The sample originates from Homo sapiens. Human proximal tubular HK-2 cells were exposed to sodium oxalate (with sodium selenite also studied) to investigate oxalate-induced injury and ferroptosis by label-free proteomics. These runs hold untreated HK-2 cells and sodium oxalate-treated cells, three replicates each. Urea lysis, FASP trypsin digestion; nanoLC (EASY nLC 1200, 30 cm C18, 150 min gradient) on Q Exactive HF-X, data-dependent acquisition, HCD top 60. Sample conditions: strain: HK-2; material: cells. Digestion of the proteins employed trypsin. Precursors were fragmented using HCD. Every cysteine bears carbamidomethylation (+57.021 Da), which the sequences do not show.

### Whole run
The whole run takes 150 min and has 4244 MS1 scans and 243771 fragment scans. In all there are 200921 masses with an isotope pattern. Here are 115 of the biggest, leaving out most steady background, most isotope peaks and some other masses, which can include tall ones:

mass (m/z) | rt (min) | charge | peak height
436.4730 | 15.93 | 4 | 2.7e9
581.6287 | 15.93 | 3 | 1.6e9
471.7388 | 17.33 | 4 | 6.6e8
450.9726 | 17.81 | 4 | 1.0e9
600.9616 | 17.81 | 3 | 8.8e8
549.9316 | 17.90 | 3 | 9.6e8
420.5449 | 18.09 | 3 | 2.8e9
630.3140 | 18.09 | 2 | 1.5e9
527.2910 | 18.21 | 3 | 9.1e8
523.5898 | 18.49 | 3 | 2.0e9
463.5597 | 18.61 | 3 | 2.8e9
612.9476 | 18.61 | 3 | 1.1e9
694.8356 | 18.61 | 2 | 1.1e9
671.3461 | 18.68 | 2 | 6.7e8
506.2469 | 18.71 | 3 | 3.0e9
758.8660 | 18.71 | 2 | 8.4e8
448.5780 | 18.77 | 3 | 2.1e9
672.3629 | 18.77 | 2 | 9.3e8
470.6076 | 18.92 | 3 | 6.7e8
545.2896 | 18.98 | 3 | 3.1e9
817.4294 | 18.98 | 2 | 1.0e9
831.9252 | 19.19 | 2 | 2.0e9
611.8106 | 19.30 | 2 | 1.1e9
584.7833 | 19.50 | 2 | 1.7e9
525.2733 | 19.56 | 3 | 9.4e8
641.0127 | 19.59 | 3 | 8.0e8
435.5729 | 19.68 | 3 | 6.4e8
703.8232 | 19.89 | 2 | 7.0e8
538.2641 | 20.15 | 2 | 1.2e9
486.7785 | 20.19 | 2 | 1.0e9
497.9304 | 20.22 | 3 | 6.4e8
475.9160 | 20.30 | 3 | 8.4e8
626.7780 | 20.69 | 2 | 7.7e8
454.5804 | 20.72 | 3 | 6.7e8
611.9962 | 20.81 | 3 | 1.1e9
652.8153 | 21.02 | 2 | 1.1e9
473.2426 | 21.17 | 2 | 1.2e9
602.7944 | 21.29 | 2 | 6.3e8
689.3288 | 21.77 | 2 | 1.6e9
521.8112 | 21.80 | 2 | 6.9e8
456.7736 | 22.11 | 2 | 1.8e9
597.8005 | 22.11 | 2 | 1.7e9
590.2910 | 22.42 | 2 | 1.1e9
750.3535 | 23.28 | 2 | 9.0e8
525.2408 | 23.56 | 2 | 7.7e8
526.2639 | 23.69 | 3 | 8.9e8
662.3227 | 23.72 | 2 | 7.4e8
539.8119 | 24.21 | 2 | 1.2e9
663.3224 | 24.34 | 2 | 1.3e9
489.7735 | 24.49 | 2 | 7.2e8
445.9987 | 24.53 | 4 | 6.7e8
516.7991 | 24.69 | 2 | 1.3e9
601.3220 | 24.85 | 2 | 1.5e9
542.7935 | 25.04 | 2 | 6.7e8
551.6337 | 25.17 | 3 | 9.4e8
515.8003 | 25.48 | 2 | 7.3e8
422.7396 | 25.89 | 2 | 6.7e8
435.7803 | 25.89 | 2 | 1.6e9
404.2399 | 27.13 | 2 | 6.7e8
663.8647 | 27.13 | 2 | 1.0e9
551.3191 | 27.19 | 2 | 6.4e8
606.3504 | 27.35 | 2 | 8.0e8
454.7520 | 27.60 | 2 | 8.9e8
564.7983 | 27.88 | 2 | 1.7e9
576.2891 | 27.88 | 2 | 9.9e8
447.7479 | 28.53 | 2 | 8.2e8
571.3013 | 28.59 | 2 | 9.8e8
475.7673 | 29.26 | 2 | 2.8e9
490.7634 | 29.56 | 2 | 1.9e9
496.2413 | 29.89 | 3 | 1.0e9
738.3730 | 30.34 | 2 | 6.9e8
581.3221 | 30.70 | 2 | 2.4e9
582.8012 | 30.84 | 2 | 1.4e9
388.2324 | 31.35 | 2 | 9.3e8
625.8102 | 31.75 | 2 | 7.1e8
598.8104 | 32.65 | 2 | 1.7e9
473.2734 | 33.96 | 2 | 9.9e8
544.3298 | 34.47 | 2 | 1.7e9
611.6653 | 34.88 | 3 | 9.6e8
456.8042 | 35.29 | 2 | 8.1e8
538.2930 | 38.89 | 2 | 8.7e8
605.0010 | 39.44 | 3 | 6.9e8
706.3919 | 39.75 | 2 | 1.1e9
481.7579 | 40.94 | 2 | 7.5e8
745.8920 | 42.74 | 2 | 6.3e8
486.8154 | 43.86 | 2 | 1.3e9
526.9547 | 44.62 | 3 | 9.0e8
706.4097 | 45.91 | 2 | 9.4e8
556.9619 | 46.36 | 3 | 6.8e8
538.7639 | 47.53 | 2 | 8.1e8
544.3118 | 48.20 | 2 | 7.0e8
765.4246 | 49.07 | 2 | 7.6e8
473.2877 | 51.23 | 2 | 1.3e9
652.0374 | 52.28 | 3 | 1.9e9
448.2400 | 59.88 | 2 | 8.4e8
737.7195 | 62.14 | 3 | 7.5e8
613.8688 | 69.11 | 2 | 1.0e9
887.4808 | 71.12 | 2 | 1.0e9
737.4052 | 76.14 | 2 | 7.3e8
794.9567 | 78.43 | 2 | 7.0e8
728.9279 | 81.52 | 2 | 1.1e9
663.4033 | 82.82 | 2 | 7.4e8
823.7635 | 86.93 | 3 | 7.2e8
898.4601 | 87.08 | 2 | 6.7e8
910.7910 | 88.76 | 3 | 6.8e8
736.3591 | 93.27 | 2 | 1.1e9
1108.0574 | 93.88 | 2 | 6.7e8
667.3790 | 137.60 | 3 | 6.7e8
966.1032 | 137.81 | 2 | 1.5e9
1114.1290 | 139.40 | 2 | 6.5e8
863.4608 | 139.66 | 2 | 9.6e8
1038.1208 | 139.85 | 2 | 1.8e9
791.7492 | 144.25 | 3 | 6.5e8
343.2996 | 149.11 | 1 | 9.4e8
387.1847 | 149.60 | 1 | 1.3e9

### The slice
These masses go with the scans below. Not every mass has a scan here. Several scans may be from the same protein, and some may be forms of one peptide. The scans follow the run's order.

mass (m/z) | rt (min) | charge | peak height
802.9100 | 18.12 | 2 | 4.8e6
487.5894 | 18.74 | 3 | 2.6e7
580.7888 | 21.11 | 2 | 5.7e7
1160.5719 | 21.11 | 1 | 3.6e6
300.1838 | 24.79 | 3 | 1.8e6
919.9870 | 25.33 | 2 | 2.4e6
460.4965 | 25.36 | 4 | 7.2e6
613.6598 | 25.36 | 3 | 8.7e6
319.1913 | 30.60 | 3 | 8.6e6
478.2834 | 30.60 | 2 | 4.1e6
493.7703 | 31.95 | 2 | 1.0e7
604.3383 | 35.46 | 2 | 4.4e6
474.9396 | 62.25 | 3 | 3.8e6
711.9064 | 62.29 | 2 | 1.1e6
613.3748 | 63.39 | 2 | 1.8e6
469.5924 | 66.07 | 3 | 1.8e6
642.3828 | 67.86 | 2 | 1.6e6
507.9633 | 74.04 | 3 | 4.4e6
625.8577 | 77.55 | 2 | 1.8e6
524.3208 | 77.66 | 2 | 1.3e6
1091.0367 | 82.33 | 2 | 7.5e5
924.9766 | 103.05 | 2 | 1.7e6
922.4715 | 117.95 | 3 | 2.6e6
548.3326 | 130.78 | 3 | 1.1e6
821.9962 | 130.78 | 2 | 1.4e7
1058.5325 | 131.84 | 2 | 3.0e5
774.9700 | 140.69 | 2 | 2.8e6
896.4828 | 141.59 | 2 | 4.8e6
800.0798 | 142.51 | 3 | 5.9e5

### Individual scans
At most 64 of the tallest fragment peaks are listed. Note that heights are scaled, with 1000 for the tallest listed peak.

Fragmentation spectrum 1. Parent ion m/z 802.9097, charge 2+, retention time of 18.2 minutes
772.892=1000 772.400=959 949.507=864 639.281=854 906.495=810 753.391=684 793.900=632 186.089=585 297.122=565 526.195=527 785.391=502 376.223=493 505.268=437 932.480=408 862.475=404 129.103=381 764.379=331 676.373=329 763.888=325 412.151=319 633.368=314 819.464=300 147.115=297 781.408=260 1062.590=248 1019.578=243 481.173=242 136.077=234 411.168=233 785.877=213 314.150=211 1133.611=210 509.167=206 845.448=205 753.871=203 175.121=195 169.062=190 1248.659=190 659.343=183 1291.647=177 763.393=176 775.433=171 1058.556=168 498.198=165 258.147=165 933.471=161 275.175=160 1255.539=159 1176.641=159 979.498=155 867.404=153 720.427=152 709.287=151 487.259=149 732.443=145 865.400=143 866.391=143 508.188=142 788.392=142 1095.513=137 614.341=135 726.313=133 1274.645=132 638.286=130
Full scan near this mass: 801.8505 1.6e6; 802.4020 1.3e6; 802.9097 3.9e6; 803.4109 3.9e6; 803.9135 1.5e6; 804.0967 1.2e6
Rank 1: QGQDNLSSVK(+43.01)ETQK, strong, 90%
Protein: Endoplasmic reticulum resident protein 29 (ERP29, P30040)
Peaks accounted for:
ion	m/z
y1-18	129.103
y1	147.115
b2-17	169.062
b2	186.089
y2-17	258.147
y2	275.175
b3-17	297.122
b3	314.150
y3	376.223
b4-18	411.168
b4-17	412.151
y4-18	487.259
y4	505.268
b5-17	526.195
b6-17	639.281
y5-17	659.343
y5	676.373
b7-17	726.313
y6	775.433
prec-18^2+	793.900
y7-17	845.448
y7	862.475
y8-17	932.480
y8	949.507
y9	1062.590
y10	1176.641
y11-17	1274.645

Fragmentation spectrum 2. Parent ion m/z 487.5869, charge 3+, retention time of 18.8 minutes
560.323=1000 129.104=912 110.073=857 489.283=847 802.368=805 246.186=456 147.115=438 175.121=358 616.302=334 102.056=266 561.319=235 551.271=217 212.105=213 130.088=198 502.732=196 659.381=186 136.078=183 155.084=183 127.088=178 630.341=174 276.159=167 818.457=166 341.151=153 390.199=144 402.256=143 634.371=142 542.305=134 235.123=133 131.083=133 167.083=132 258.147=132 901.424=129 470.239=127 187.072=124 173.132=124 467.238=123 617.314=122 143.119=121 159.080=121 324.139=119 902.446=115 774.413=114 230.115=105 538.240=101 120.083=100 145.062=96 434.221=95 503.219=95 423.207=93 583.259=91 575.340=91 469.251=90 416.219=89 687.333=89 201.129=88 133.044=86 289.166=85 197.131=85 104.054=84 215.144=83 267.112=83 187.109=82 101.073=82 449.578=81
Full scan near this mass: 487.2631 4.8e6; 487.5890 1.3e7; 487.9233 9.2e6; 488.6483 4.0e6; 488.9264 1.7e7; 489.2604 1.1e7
Rank 1: KATDAEADVASLNR, strong, 90%
Protein: Tropomyosin alpha-1 chain (TPM1, P09493) (or a close relative)
Peaks accounted for:
ion	m/z
immonium E	102.056
y1	175.121
b5-18^2+	235.123
VAS internal	258.147
y2	289.166
b4	416.219
b5-18	469.251
y4	489.283
y5-18	542.305
y5	560.323
b6	616.302
b7	687.333
y7	774.413
b8	802.368

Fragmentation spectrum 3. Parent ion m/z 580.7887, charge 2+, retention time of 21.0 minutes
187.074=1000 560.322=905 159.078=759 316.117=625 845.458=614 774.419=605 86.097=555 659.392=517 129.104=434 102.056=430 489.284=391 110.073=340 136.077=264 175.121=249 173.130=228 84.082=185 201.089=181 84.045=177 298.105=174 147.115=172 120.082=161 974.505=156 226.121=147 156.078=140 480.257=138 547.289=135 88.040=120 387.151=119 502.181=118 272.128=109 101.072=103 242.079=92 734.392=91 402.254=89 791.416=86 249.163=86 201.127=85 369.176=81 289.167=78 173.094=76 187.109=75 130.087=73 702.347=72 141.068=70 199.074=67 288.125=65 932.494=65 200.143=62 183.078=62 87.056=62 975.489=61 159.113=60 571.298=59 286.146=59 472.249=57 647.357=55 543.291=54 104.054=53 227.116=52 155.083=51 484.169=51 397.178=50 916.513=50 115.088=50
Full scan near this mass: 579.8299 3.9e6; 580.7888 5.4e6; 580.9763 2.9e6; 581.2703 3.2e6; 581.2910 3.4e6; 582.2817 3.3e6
Against scan 2, this peptide measures about 300.18 Da lighter. The peaks in common include that scan's y1, y2, y4, y5 and y7. Moved by the same mass: scan 2's b6 to 316.117 (b3 here), b8 to 502.181 (b5 here).
Rank 1: DAEADVASLNR, very strong, 99%
Protein: Tropomyosin alpha-1 chain (TPM1, P09493) (or a close relative)
Peaks accounted for:
ion	m/z
immonium E-18	84.045
immonium L/I	86.097
immonium N	87.056
a1	88.040
immonium E	102.056
a2	159.078
AE-28 internal	173.094
SL-28 internal	173.130
y1	175.121
AE-18 internal	183.078
b2	187.074
AE internal	201.089
SL internal	201.127
AEA internal	272.128
ADV internal	286.146
a3	288.125
y2	289.167
b3-18	298.105
b3	316.117
y3	402.254
b5-18	484.169
y4	489.284
b5	502.181
y5-17	543.291
y5	560.322
y6	659.392
y7	774.419
y8	845.458
y9	974.505

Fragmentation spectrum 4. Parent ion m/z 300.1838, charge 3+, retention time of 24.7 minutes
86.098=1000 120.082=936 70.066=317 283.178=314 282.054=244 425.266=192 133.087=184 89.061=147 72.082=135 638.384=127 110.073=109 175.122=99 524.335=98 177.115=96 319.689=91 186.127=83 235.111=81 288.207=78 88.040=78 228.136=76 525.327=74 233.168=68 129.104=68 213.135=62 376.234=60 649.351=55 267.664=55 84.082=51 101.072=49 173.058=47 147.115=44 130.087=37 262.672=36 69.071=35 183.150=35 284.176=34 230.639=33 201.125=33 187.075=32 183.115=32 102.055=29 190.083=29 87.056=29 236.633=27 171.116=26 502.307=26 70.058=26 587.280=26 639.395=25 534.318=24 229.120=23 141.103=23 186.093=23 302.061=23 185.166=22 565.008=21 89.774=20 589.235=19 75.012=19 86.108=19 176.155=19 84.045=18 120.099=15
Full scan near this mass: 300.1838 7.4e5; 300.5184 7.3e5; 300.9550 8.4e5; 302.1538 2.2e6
Rank 1: FINVHLR, very strong, 99%
Protein: Arginine--tRNA ligase, cytoplasmic (RARS1, P54136)
Peaks accounted for:
ion	m/z
immonium V	72.082
immonium L/I	86.098
immonium N	87.056
immonium H	110.073
immonium F	120.082
y1	175.122
y3^2+	213.135
IN internal	228.136
a2	233.168
y4^2+	262.672
y2	288.207
y5^2+	319.689
y6^2+	376.234
y3	425.266
y4	524.335
y5	638.384

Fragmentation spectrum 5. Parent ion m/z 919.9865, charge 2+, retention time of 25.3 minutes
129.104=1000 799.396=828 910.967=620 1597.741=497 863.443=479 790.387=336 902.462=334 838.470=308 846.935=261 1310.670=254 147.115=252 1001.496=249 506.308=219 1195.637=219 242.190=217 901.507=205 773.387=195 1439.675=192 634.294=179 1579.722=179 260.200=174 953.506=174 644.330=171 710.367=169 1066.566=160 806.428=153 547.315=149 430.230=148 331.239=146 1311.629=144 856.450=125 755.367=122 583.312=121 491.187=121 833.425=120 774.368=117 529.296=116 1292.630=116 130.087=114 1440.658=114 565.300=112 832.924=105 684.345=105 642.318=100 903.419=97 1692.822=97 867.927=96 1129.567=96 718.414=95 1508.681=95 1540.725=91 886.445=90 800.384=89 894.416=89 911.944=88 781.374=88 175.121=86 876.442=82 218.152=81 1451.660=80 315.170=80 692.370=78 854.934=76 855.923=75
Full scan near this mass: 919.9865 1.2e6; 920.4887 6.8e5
Rank 1: LKGTEDELDKYSEALK, very strong, 99%
Protein: Tropomyosin alpha-1 chain (TPM1, P09493) (or a close relative)
Peaks accounted for:
ion	m/z
y1-18	129.104
y1-17	130.087
y1	147.115
b2	242.190
y2	260.200
y3	331.239
b5	529.296
y5	547.315
b10^2+	565.300
b6	644.330
y6-18	692.370
y6	710.367
b7-18	755.367
b7	773.387
b14-18^2+	781.374
b14^2+	790.387
y14^2+	799.396
y7	838.470
b15^2+	846.935
y15-17^2+	854.934
y15^2+	863.443
b8	886.445
prec-18^2+	910.967
y8	953.506
b9	1001.496
y9	1066.566
b10	1129.567
y10	1195.637
b11	1292.630
y11	1310.670
y12	1439.675
y13	1540.725
b14	1579.722
y14	1597.741
b15	1692.822

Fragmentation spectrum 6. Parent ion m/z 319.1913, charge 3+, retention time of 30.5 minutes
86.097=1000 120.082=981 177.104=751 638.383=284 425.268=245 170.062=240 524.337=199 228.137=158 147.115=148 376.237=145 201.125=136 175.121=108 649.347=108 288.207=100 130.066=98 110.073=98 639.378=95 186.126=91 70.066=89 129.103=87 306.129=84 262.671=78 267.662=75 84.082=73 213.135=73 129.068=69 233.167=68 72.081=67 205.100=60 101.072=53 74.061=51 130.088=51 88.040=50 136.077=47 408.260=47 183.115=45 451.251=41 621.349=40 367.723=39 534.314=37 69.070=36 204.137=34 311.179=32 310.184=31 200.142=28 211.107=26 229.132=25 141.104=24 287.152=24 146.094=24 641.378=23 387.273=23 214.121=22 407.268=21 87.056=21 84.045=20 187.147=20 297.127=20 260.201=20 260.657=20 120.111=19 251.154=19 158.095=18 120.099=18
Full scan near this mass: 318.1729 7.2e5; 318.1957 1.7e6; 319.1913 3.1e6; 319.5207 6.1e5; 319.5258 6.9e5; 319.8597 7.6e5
Compared with scan 4, this peptide measures about 57.02 Da heavier. Shared peaks include scan 4's y1, y2, y3, y3^2+, y4, y4^2+, y5 and y6^2+.
Rank 1: GFINVHLR, very strong, 99%
Protein: Arginine--tRNA ligase, cytoplasmic (RARS1, P54136)
Peaks accounted for:
ion	m/z
immonium V	72.081
immonium L/I	86.097
immonium N	87.056
immonium H	110.073
immonium F	120.082
y1-17	158.095
y1	175.121
a2	177.104
NV-28 internal	186.126
IN-28 internal	200.142
b2	205.100
y3^2+	213.135
NV internal	214.121
IN internal	228.137
HL internal	251.154
y4^2+	262.671
y2	288.207
y5-17^2+	311.179
y6-17^2+	367.723
y6^2+	376.237
y3	425.268
y4	524.337
y5-17	621.349
y5	638.383

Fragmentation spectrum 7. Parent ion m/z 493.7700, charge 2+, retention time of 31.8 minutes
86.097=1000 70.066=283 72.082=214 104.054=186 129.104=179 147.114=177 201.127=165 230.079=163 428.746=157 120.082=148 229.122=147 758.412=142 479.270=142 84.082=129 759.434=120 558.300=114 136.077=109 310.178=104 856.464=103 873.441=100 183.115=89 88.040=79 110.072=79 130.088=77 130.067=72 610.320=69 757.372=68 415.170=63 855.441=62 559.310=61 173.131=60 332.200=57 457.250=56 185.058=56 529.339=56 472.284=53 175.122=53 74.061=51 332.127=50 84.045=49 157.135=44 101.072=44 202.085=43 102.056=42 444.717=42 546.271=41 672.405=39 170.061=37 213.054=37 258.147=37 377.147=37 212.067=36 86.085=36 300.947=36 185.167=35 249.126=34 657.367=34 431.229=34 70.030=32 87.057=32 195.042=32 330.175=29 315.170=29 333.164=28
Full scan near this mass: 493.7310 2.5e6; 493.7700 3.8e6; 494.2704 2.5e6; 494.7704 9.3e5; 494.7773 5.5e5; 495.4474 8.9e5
Rank 1: LDTVTFYK, very strong, 99%
Protein: Endoplasmic reticulum resident protein 29 (ERP29, P30040)
Peaks accounted for:
ion	m/z
immonium V	72.082
immonium T	74.061
immonium K-17	84.082
immonium L/I	86.097
immonium D	88.040
immonium F	120.082
y1-18	129.104
y1-17	130.088
immonium Y	136.077
y1	147.114
a2	201.127
b2	229.122
TF internal	249.126
y2	310.178
b3	330.175
y3	457.250
y4	558.300
y5	657.367
y6	758.412
y7-18	855.441
y7	873.441

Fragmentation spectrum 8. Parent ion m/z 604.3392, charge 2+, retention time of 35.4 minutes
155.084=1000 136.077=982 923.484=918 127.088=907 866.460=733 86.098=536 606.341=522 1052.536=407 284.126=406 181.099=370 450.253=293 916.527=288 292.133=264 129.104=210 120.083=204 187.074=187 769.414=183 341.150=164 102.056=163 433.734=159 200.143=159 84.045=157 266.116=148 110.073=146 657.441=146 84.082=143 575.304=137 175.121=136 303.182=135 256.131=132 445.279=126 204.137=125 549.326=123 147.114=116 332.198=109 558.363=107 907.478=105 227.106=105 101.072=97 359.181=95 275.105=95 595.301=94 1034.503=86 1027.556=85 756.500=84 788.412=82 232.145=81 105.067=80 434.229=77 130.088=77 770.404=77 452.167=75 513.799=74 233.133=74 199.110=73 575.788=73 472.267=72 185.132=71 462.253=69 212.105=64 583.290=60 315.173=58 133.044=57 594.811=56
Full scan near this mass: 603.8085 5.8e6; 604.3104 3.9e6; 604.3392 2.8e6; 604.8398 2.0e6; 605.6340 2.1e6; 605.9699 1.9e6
Rank 1: YQCVVLLQGK, very strong, 99%
Protein: Arginine--tRNA ligase, cytoplasmic (RARS1, P54136)
Peaks accounted for:
ion	m/z
immonium Q-17	84.045
immonium K-17	84.082
immonium L/I	86.098
immonium Q	101.072
y1-18	129.104
y1-17	130.088
immonium C(cam)	133.044
immonium Y	136.077
y1	147.114
y2	204.137
b2-17	275.105
b2	292.133
y3-17	315.173
y3	332.198
CVV internal	359.181
y4	445.279
y8-17^2+	450.253
b3	452.167
CVVL internal	472.267
y5	558.363
y6	657.441
y7	756.500
y8	916.527
y9-17	1027.556

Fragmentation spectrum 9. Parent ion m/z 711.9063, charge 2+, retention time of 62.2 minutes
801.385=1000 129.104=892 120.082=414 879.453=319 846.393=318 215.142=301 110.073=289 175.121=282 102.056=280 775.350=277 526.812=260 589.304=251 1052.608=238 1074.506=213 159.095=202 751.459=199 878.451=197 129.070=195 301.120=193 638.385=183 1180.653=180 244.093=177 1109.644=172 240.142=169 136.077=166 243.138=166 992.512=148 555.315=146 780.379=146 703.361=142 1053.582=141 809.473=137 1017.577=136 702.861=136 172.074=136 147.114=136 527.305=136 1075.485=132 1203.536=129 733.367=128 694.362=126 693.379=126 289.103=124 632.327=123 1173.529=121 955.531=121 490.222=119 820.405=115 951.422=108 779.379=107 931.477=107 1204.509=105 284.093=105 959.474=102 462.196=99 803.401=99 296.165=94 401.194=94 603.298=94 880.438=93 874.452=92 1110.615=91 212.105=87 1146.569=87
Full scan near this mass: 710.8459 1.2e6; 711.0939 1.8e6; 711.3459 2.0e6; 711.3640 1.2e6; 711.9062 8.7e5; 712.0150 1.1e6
Rank 1: EIAGPGFINVHLR, very strong, 99%
Protein: Arginine--tRNA ligase, cytoplasmic (RARS1, P54136)
Peaks accounted for:
ion	m/z
a1	102.056
immonium H	110.073
immonium F	120.082
y1	175.121
GPG internal	212.105
a2	215.142
b2	243.138
b3-18	296.165
y9^2+	526.812
y10^2+	555.315
y5	638.385
y6	751.459
y8	955.531
y9	1052.608
y10	1109.644
y11	1180.653

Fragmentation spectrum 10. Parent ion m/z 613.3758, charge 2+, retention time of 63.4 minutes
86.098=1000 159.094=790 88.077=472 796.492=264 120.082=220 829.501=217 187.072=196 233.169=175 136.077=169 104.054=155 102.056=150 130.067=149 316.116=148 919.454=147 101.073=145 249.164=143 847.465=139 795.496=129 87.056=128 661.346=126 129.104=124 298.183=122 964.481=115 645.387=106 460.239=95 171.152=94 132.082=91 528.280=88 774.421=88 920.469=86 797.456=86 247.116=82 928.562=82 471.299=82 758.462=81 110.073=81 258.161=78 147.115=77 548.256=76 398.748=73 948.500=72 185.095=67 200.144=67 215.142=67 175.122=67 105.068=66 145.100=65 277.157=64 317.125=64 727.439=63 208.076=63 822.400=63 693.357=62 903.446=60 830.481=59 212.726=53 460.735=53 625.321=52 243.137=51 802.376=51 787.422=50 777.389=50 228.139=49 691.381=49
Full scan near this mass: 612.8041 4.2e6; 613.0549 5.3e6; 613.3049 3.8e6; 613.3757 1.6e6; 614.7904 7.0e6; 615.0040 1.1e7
Rank 1: SPLVAIGQTLAR, strong, 85%
Protein: Ribosome biogenesis protein SLX9 homolog (SLX9, Q9NSI2)
Peaks accounted for:
ion	m/z
immonium L/I	86.098
immonium Q	101.073
y1	175.122
b2	185.095
b3	298.183
y7	758.462
y8	829.501
y9	928.562

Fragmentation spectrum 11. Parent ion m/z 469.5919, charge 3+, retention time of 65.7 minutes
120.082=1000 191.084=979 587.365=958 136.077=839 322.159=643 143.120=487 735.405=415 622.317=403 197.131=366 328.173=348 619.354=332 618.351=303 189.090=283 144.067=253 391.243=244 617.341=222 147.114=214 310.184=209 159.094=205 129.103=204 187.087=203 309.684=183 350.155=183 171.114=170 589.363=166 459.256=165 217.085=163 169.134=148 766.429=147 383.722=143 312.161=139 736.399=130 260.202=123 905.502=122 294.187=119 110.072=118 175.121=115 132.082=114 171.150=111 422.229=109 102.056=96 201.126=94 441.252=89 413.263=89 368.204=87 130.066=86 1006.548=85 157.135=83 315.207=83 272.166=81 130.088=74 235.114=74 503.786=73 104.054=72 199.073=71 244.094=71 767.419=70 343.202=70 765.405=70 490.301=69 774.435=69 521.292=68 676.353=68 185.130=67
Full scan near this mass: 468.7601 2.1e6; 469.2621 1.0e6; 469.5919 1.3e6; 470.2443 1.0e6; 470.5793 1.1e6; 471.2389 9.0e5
Rank 1: DTLATGIIYFHR, very strong, 99%
Protein: Cyclin-K (CCNK, O75909)
Peaks accounted for:
ion	m/z
immonium H	110.072
immonium F	120.082
immonium Y	136.077
y1	175.121
a2	189.090
b2-18	199.073
b2	217.085
TGI internal	272.166
b3-18	312.161
LATG internal	343.202
y5^2+	368.204
y3	459.256
y8^2+	503.786
y4	622.317
y5	735.405
y7	905.502
y8	1006.548

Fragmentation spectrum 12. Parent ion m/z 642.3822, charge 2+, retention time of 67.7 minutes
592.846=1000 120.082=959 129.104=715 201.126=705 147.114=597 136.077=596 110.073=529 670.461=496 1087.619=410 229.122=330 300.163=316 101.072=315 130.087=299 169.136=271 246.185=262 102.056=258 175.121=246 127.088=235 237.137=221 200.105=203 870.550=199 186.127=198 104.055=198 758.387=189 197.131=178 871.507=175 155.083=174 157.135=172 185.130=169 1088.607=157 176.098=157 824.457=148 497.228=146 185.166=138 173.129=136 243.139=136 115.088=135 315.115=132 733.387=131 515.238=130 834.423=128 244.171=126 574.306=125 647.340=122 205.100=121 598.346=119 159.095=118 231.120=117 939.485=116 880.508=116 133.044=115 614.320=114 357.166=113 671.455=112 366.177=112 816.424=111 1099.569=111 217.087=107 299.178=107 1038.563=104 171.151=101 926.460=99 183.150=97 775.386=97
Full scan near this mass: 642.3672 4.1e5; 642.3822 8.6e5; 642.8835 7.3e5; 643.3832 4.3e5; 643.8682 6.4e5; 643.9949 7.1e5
Rank 1: VPGCSIPLTIVK, very strong, 99%
Protein: Arginine--tRNA ligase, cytoplasmic (RARS1, P54136)
Peaks accounted for:
ion	m/z
y1-18	129.104
y1-17	130.087
immonium C(cam)	133.044
y1	147.114
a2	169.136
b2	197.131
y2	246.185
PGC internal	315.115
y11^2+	592.846
y6	670.461
b8	824.457
b10	1038.563
y10	1087.619

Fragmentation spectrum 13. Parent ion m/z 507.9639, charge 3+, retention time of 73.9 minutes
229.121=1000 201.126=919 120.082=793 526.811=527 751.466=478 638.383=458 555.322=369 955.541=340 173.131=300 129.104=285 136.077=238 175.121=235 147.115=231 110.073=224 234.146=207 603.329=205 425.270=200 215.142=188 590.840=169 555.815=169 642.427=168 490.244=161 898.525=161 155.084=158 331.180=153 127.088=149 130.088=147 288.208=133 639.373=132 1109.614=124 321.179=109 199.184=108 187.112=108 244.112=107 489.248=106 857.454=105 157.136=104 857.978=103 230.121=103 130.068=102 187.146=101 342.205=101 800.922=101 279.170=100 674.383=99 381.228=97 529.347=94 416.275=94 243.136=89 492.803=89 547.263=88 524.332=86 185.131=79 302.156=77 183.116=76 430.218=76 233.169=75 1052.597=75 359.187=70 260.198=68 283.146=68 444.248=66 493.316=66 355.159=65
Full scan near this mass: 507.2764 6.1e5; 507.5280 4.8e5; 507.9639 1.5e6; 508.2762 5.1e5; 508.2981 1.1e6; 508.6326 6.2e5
Compared with scan 9, this peptide measures about 99.07 Da heavier. The peaks in common include scan 9's y1, y5, y6, y8, y9, y9^2+ and y10^2+. Shifted by that mass: scan 9's b2 to 342.205 (b3 here).
Rank 1: VEIAGPGFINVHLR, very strong, 99%
Protein: Arginine--tRNA ligase, cytoplasmic (RARS1, P54136)
Peaks accounted for:
ion	m/z
immonium H	110.073
immonium F	120.082
GP-28 internal	127.088
GP internal	155.084
IA-28 internal	157.136
y1	175.121
IA internal	185.131
a2	201.126
EI-28 internal	215.142
b2	229.121
EI internal	243.136
AGPG internal	283.146
y2	288.208
b3	342.205
y3	425.270
y4	524.332
y9^2+	526.811
y10^2+	555.322
y11^2+	590.840
y5	638.383
b13^2+	674.383
y6	751.466
y7	898.525
y8	955.541
y9	1052.597
y10	1109.614

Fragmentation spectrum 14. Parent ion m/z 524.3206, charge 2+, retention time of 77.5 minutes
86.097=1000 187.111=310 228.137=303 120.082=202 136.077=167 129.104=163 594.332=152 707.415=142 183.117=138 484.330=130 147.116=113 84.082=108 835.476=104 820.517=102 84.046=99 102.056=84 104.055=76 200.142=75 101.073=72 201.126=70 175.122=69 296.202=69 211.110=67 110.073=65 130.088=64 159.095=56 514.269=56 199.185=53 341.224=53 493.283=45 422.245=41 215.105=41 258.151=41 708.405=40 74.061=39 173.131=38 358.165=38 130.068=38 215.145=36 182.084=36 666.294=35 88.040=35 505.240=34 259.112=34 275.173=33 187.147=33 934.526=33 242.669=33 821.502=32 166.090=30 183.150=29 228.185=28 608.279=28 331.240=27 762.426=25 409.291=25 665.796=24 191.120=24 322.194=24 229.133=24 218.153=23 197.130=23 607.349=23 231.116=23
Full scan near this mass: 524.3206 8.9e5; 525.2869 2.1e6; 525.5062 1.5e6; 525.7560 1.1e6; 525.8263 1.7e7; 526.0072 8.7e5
Rank 1: LNILTAFQK, very strong, 99%
Protein: Endoplasmic reticulum resident protein 29 (ERP29, P30040)
Peaks accounted for:
ion	m/z
immonium T	74.061
immonium Q-17	84.046
immonium K-17	84.082
immonium L/I	86.097
immonium Q	101.073
immonium F	120.082
y1-18	129.104
y1-17	130.088
y1	147.116
a2	200.142
b2-17	211.110
b2	228.137
y2-17	258.151
y2	275.173
b3	341.224
y3	422.245
y4	493.283
y5	594.332
y6	707.415

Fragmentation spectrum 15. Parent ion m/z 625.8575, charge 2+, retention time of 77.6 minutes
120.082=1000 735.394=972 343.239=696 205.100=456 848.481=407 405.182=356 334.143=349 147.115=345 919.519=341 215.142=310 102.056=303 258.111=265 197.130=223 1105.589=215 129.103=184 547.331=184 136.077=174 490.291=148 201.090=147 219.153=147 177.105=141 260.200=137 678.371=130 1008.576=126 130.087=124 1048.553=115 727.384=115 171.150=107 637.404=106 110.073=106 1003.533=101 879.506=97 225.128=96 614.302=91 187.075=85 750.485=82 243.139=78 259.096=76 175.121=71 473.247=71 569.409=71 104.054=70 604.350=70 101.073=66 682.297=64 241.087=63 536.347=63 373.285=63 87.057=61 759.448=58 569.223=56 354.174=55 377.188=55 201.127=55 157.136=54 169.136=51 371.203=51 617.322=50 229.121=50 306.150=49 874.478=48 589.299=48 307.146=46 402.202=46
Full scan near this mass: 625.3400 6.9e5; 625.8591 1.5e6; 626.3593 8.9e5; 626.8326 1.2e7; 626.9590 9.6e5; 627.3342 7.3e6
Rank 1: EIEELTYIIK, very strong, 99%
Protein: Syntaxin-5 (STX5, Q13190)
Peaks accounted for:
ion	m/z
a1	102.056
y1-18	129.103
y1-17	130.087
immonium Y	136.077
y1	147.115
a2	215.142
b2-18	225.128
b2	243.139
y2	260.200
b3-18	354.174
y3	373.285
y4	536.347
b5	614.302
y5	637.404
y6	750.485
y8	1008.576

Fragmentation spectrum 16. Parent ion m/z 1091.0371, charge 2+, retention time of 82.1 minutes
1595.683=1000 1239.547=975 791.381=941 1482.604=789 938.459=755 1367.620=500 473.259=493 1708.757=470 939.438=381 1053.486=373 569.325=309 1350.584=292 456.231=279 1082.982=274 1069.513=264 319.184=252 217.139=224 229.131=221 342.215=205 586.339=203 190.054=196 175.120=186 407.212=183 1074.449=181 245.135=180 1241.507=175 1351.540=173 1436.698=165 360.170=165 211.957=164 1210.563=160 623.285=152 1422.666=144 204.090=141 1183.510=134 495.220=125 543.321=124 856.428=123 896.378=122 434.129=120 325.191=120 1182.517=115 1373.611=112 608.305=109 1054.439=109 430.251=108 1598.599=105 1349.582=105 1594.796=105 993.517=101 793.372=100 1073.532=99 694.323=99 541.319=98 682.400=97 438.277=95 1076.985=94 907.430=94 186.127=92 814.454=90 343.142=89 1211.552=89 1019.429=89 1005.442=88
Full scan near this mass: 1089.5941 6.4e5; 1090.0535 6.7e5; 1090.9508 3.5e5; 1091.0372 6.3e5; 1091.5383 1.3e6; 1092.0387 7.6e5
Rank 1: IMGK(+43.01)ILDQGEDFPASEMTR, strong, 90%
Protein: Endoplasmic reticulum resident protein 29 (ERP29, P30040)
Peaks accounted for:
ion	m/z
y1	175.120
a2	217.139
GK(+43.01) internal	229.131
b2	245.135
GK(+43.01)I internal	342.215
MGK(+43.01) internal	360.170
y3	407.212
b4-17	456.231
b4	473.259
b5-17	569.325
b5	586.339
y5	623.285
b6-17	682.400
y6	694.323
y7	791.381
b7	814.454
y8	938.459
y9	1053.486
y10	1182.517
y10 isotope	1183.510
y11	1239.547
y12-18	1349.582
y12-17	1350.584
y12	1367.620
y13	1482.604
y14	1595.683
y15	1708.757

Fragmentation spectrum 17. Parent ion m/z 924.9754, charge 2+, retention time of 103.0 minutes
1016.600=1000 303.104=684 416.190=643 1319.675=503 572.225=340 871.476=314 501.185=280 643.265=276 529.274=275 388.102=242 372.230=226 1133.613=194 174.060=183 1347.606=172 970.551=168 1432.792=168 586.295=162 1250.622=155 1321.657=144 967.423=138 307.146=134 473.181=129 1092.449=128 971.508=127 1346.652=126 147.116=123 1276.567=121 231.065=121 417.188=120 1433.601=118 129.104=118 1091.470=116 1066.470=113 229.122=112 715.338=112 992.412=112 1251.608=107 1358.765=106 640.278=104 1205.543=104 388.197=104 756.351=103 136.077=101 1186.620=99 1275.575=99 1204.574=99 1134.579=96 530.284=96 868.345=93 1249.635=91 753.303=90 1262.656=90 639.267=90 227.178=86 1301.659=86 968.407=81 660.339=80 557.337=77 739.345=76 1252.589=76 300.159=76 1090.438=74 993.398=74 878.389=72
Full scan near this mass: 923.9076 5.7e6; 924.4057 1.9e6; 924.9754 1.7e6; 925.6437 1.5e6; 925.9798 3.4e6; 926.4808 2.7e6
Rank 1: (+43.01)-MELLGEYVGQEGKPQK, moderate, 70%
Protein: EKC/KEOPS complex subunit GON7 (GON7, Q9BXV9), if the peptide is right
Peaks accounted for:
ion	m/z
y1-18	129.104
immonium Y	136.077
y1	147.116
y3	372.230
b3	417.188
y12^2+	660.339
y8	871.476
y9	970.551
y10	1133.613
y11	1262.656
b11-17	1275.575
y12-18	1301.659
y12	1319.675

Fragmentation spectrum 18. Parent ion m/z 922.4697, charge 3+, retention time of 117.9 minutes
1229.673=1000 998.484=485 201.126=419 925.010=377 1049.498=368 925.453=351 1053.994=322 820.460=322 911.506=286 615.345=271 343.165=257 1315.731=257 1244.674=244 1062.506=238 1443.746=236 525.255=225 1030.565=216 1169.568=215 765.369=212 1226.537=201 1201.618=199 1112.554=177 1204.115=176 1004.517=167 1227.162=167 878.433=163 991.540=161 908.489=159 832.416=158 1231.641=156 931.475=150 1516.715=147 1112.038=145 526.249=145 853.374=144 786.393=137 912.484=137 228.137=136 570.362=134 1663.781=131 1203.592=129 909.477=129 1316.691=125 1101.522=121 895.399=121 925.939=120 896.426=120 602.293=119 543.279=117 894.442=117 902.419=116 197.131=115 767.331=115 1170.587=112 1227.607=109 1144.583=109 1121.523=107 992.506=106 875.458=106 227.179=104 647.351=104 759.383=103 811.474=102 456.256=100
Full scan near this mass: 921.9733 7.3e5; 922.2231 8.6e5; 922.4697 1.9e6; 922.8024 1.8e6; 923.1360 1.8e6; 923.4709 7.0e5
Rank 1: SLLNDVQFGQFGDDPKEEVMVLER, very strong, 99%
Protein: Cyclin-K (CCNK, O75909)
Peaks accounted for:
ion	m/z
b2	201.126
b5-17	526.249
b5	543.279
y5	647.351
y14^2+	832.416
y7	875.458
y15^2+	896.426
y17^2+	998.484
y8	1004.517
y18-17^2+	1053.994
y18^2+	1062.506
y19^2+	1112.038
y20^2+	1169.568
y10	1229.673
y13	1516.715
y14	1663.781

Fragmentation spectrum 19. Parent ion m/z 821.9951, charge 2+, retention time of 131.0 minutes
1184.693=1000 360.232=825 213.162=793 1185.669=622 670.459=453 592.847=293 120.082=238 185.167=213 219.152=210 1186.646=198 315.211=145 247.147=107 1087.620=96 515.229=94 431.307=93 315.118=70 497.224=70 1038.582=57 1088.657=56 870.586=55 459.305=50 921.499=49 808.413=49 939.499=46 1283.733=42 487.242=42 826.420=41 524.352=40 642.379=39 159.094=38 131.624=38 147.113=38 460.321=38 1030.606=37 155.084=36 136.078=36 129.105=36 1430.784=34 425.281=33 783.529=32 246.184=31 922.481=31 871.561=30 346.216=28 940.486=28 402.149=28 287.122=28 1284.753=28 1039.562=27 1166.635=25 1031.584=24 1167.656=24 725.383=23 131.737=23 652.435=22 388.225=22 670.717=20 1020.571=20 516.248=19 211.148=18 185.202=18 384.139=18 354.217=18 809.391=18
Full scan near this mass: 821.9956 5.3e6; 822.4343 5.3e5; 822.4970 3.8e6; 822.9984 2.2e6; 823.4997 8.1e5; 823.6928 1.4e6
Compared with scan 12, this peptide measures about 359.23 Da heavier. Recurring here: scan 12's y1, y2, y6, y10 and y11^2+.
Rank 1: IVFVPGCSIPLTIVK, very strong, 99%
Protein: Arginine--tRNA ligase, cytoplasmic (RARS1, P54136)
Peaks accounted for:
ion	m/z
immonium F	120.082
y1-18	129.105
y1	147.113
PG internal	155.084
a2	185.167
IP internal	211.148
b2	213.162
VF-28 internal	219.152
y2	246.184
VF internal	247.147
PGC internal	315.118
VFV internal	346.216
b3	360.232
PGCS internal	402.149
IPLT internal	425.281
a4	431.307
b4	459.305
y4	460.321
PLTIV internal	524.352
y11^2+	592.847
y12^2+	642.379
y6-18	652.435
y6	670.459
y7	783.529
y8	870.586
y9	1030.606
y10	1087.620
y11-17	1167.656
y11	1184.693
y12	1283.733
y13	1430.784

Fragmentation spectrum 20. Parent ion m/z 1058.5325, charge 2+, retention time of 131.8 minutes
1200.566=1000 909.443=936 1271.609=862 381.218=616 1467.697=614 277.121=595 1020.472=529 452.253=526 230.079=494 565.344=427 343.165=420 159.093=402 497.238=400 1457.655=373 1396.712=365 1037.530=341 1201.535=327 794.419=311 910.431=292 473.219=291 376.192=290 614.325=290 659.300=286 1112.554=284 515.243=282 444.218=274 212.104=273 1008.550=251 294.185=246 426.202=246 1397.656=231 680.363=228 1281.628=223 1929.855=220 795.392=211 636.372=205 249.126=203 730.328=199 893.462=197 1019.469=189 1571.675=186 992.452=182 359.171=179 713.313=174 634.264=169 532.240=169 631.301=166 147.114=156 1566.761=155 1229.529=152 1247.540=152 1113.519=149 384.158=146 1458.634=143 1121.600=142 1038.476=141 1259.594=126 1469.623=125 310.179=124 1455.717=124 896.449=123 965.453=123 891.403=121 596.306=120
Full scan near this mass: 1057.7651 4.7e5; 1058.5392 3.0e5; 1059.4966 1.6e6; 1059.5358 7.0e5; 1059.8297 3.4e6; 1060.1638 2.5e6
Rank 1: FEVSSVADCLDSAVALAAYK, very strong, 99%
Protein: Peroxisomal acyl-coenzyme A oxidase 3 (ACOX3, O15254)
Peaks accounted for:
ion	m/z
y1	147.114
a2	249.126
b2	277.121
y2	310.179
b3	376.192
y3	381.218
y4	452.253
b5-18	532.240
y5	565.344
b6-18	631.301
y6	636.372
y10	1008.550
y11	1121.600
y12	1281.628
y13	1396.712
y14	1467.697
y15	1566.761

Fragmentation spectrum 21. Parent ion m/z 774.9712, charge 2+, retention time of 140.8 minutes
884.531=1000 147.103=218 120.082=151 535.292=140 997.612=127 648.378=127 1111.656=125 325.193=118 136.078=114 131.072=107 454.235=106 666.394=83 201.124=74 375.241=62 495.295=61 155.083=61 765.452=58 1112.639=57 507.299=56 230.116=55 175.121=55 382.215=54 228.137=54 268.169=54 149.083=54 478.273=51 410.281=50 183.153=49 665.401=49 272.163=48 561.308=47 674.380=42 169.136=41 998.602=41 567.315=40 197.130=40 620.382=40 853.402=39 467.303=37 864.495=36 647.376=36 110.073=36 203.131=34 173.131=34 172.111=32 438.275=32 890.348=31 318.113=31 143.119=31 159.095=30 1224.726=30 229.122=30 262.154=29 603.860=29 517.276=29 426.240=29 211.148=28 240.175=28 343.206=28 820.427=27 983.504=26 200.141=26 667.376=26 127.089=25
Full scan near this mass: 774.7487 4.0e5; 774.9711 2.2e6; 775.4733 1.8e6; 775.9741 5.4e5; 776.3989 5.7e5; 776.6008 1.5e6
Rank 1: GLGPLNIPLLADVTR, very strong, 99%
Protein: Peroxiredoxin-2 (PRDX2, P32119)
Peaks accounted for:
ion	m/z
GP-28 internal	127.089
a2	143.119
GP internal	155.083
VT-28 internal	173.131
y1	175.121
a3	200.141
VT internal	201.124
PL internal	211.148
b3	228.137
LGP internal	268.169
b4	325.193
y3	375.241
GPLN internal	382.215
a5	410.281
b5	438.275
b6-17	535.292
y5	561.308
y11-18^2+	603.860
b7-17	648.378
b7	665.401
y6	674.380
y8	884.531
y9	997.612
y10	1111.656
y11	1224.726

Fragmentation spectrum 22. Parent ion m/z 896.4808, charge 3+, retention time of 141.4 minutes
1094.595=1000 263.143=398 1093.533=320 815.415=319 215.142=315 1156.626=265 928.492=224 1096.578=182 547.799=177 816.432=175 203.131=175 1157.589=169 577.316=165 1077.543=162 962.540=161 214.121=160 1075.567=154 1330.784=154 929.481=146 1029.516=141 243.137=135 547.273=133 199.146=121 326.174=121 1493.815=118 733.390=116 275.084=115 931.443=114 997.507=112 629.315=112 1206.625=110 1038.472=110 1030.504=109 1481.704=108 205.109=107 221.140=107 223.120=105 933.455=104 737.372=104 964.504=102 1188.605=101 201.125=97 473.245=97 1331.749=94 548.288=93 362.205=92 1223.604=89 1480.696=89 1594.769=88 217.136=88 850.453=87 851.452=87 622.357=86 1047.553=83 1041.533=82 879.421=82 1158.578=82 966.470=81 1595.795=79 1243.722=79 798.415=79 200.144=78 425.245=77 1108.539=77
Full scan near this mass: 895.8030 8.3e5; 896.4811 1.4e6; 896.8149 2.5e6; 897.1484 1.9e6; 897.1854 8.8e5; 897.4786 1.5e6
Rank 1: EITVSNIHQAICNIPFLDFLTNK, strong, 90%
Protein: YEATS domain-containing protein 2 (YEATS2, Q9ULM3)
Peaks accounted for:
ion	m/z
a2	215.142
b2	243.137
b3-18	326.174
y3	362.205
b4-18	425.245
y9^2+	547.799
y5	622.357
PFLDFL internal	733.390
y6	737.372
y7	850.453
y7 isotope	851.452
b10-18	1075.567
y9-17	1077.543
y9	1094.595
b11	1206.625
b13	1480.696
b13 isotope	1481.704

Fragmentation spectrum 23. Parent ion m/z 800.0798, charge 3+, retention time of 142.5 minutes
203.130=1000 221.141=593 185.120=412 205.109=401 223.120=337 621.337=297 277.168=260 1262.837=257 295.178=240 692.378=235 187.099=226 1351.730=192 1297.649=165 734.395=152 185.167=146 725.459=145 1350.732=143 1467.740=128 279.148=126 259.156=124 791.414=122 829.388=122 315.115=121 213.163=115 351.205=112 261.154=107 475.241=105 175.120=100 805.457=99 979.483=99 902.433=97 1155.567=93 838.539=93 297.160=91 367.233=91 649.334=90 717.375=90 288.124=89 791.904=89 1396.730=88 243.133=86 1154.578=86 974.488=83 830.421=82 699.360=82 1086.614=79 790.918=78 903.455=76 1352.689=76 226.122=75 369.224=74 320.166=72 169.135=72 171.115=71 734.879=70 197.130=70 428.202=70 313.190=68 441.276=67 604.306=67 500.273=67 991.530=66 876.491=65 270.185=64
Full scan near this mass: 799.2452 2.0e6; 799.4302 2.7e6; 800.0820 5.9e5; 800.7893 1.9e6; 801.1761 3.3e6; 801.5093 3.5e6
Rank 1: GVYLGMPGCLPVYDALAGEFIR, strong, 90%
Protein: Endoplasmic reticulum resident protein 29 (ERP29, P30040)
Peaks accounted for:
ion	m/z
y1	175.120
b3	320.166
y5-17	604.306
y5	621.337
y6	692.378
y7	805.457
y8	876.491
y9-17	974.488
y9	991.530
y10	1154.578
y12	1350.732
y12 isotope	1351.730

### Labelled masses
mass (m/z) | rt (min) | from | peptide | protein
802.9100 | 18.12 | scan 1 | QGQDNLSSVK(+43.01)ETQK | ERP29
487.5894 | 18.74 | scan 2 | KATDAEADVASLNR | TPM1 (or a close relative)
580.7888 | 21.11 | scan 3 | DAEADVASLNR | TPM1 (or a close relative)
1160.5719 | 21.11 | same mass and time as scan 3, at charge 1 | DAEADVASLNR | TPM1 (or a close relative)
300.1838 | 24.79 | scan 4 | FINVHLR | RARS1
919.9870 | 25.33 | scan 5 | LKGTEDELDKYSEALK | TPM1 (or a close relative)
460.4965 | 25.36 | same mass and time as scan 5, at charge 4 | LKGTEDELDKYSEALK | TPM1 (or a close relative)
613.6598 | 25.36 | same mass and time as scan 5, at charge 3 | LKGTEDELDKYSEALK | TPM1 (or a close relative)
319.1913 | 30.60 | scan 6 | GFINVHLR | RARS1
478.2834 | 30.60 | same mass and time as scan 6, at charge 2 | GFINVHLR | RARS1
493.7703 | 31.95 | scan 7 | LDTVTFYK | ERP29
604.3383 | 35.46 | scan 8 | YQCVVLLQGK | RARS1
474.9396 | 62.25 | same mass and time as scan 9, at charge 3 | EIAGPGFINVHLR | RARS1
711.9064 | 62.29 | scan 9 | EIAGPGFINVHLR | RARS1
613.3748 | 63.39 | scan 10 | SPLVAIGQTLAR | SLX9
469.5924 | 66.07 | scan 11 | DTLATGIIYFHR | CCNK
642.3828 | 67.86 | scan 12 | VPGCSIPLTIVK | RARS1
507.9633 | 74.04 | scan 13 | VEIAGPGFINVHLR | RARS1
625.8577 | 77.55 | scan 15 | EIEELTYIIK | STX5
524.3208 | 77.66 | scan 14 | LNILTAFQK | ERP29
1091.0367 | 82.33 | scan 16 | IMGK(+43.01)ILDQGEDFPASEMTR | ERP29
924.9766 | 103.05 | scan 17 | (+43.01)-MELLGEYVGQEGKPQK (uncertain) | GON7, if the peptide is right
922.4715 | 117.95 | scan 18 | SLLNDVQFGQFGDDPKEEVMVLER | CCNK
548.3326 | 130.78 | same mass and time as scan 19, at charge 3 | IVFVPGCSIPLTIVK | RARS1
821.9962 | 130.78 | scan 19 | IVFVPGCSIPLTIVK | RARS1
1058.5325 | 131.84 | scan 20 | FEVSSVADCLDSAVALAAYK | ACOX3
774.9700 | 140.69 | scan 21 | GLGPLNIPLLADVTR | PRDX2
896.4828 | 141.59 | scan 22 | EITVSNIHQAICNIPFLDFLTNK | YEATS2
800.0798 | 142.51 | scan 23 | GVYLGMPGCLPVYDALAGEFIR | ERP29

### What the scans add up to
- Scans 1, 7, 14, 16 and 23: 5 peptides of Endoplasmic reticulum resident protein 29 (ERP29, P30040). These scans cover residues 41-48, 149-170, 183-196, 205-223 and 245-253 of its 261 residues.
- Scans 2, 3 and 5: 3 peptides of Tropomyosin alpha-1 chain (TPM1, P09493). These scans cover residues 50-65 and 77-90 of its 284 residues. Each could also come from a close relative.
- Scans 4, 6, 8, 9, 12, 13 and 19: 7 peptides of Arginine--tRNA ligase, cytoplasmic (RARS1, P54136). These scans cover residues 154-167, 291-300 and 363-377 of its 660 residues.
- Scans 11 and 18: 2 peptides of Cyclin-K (CCNK, O75909). These scans cover residues 69-80 and 122-145 of its 580 residues.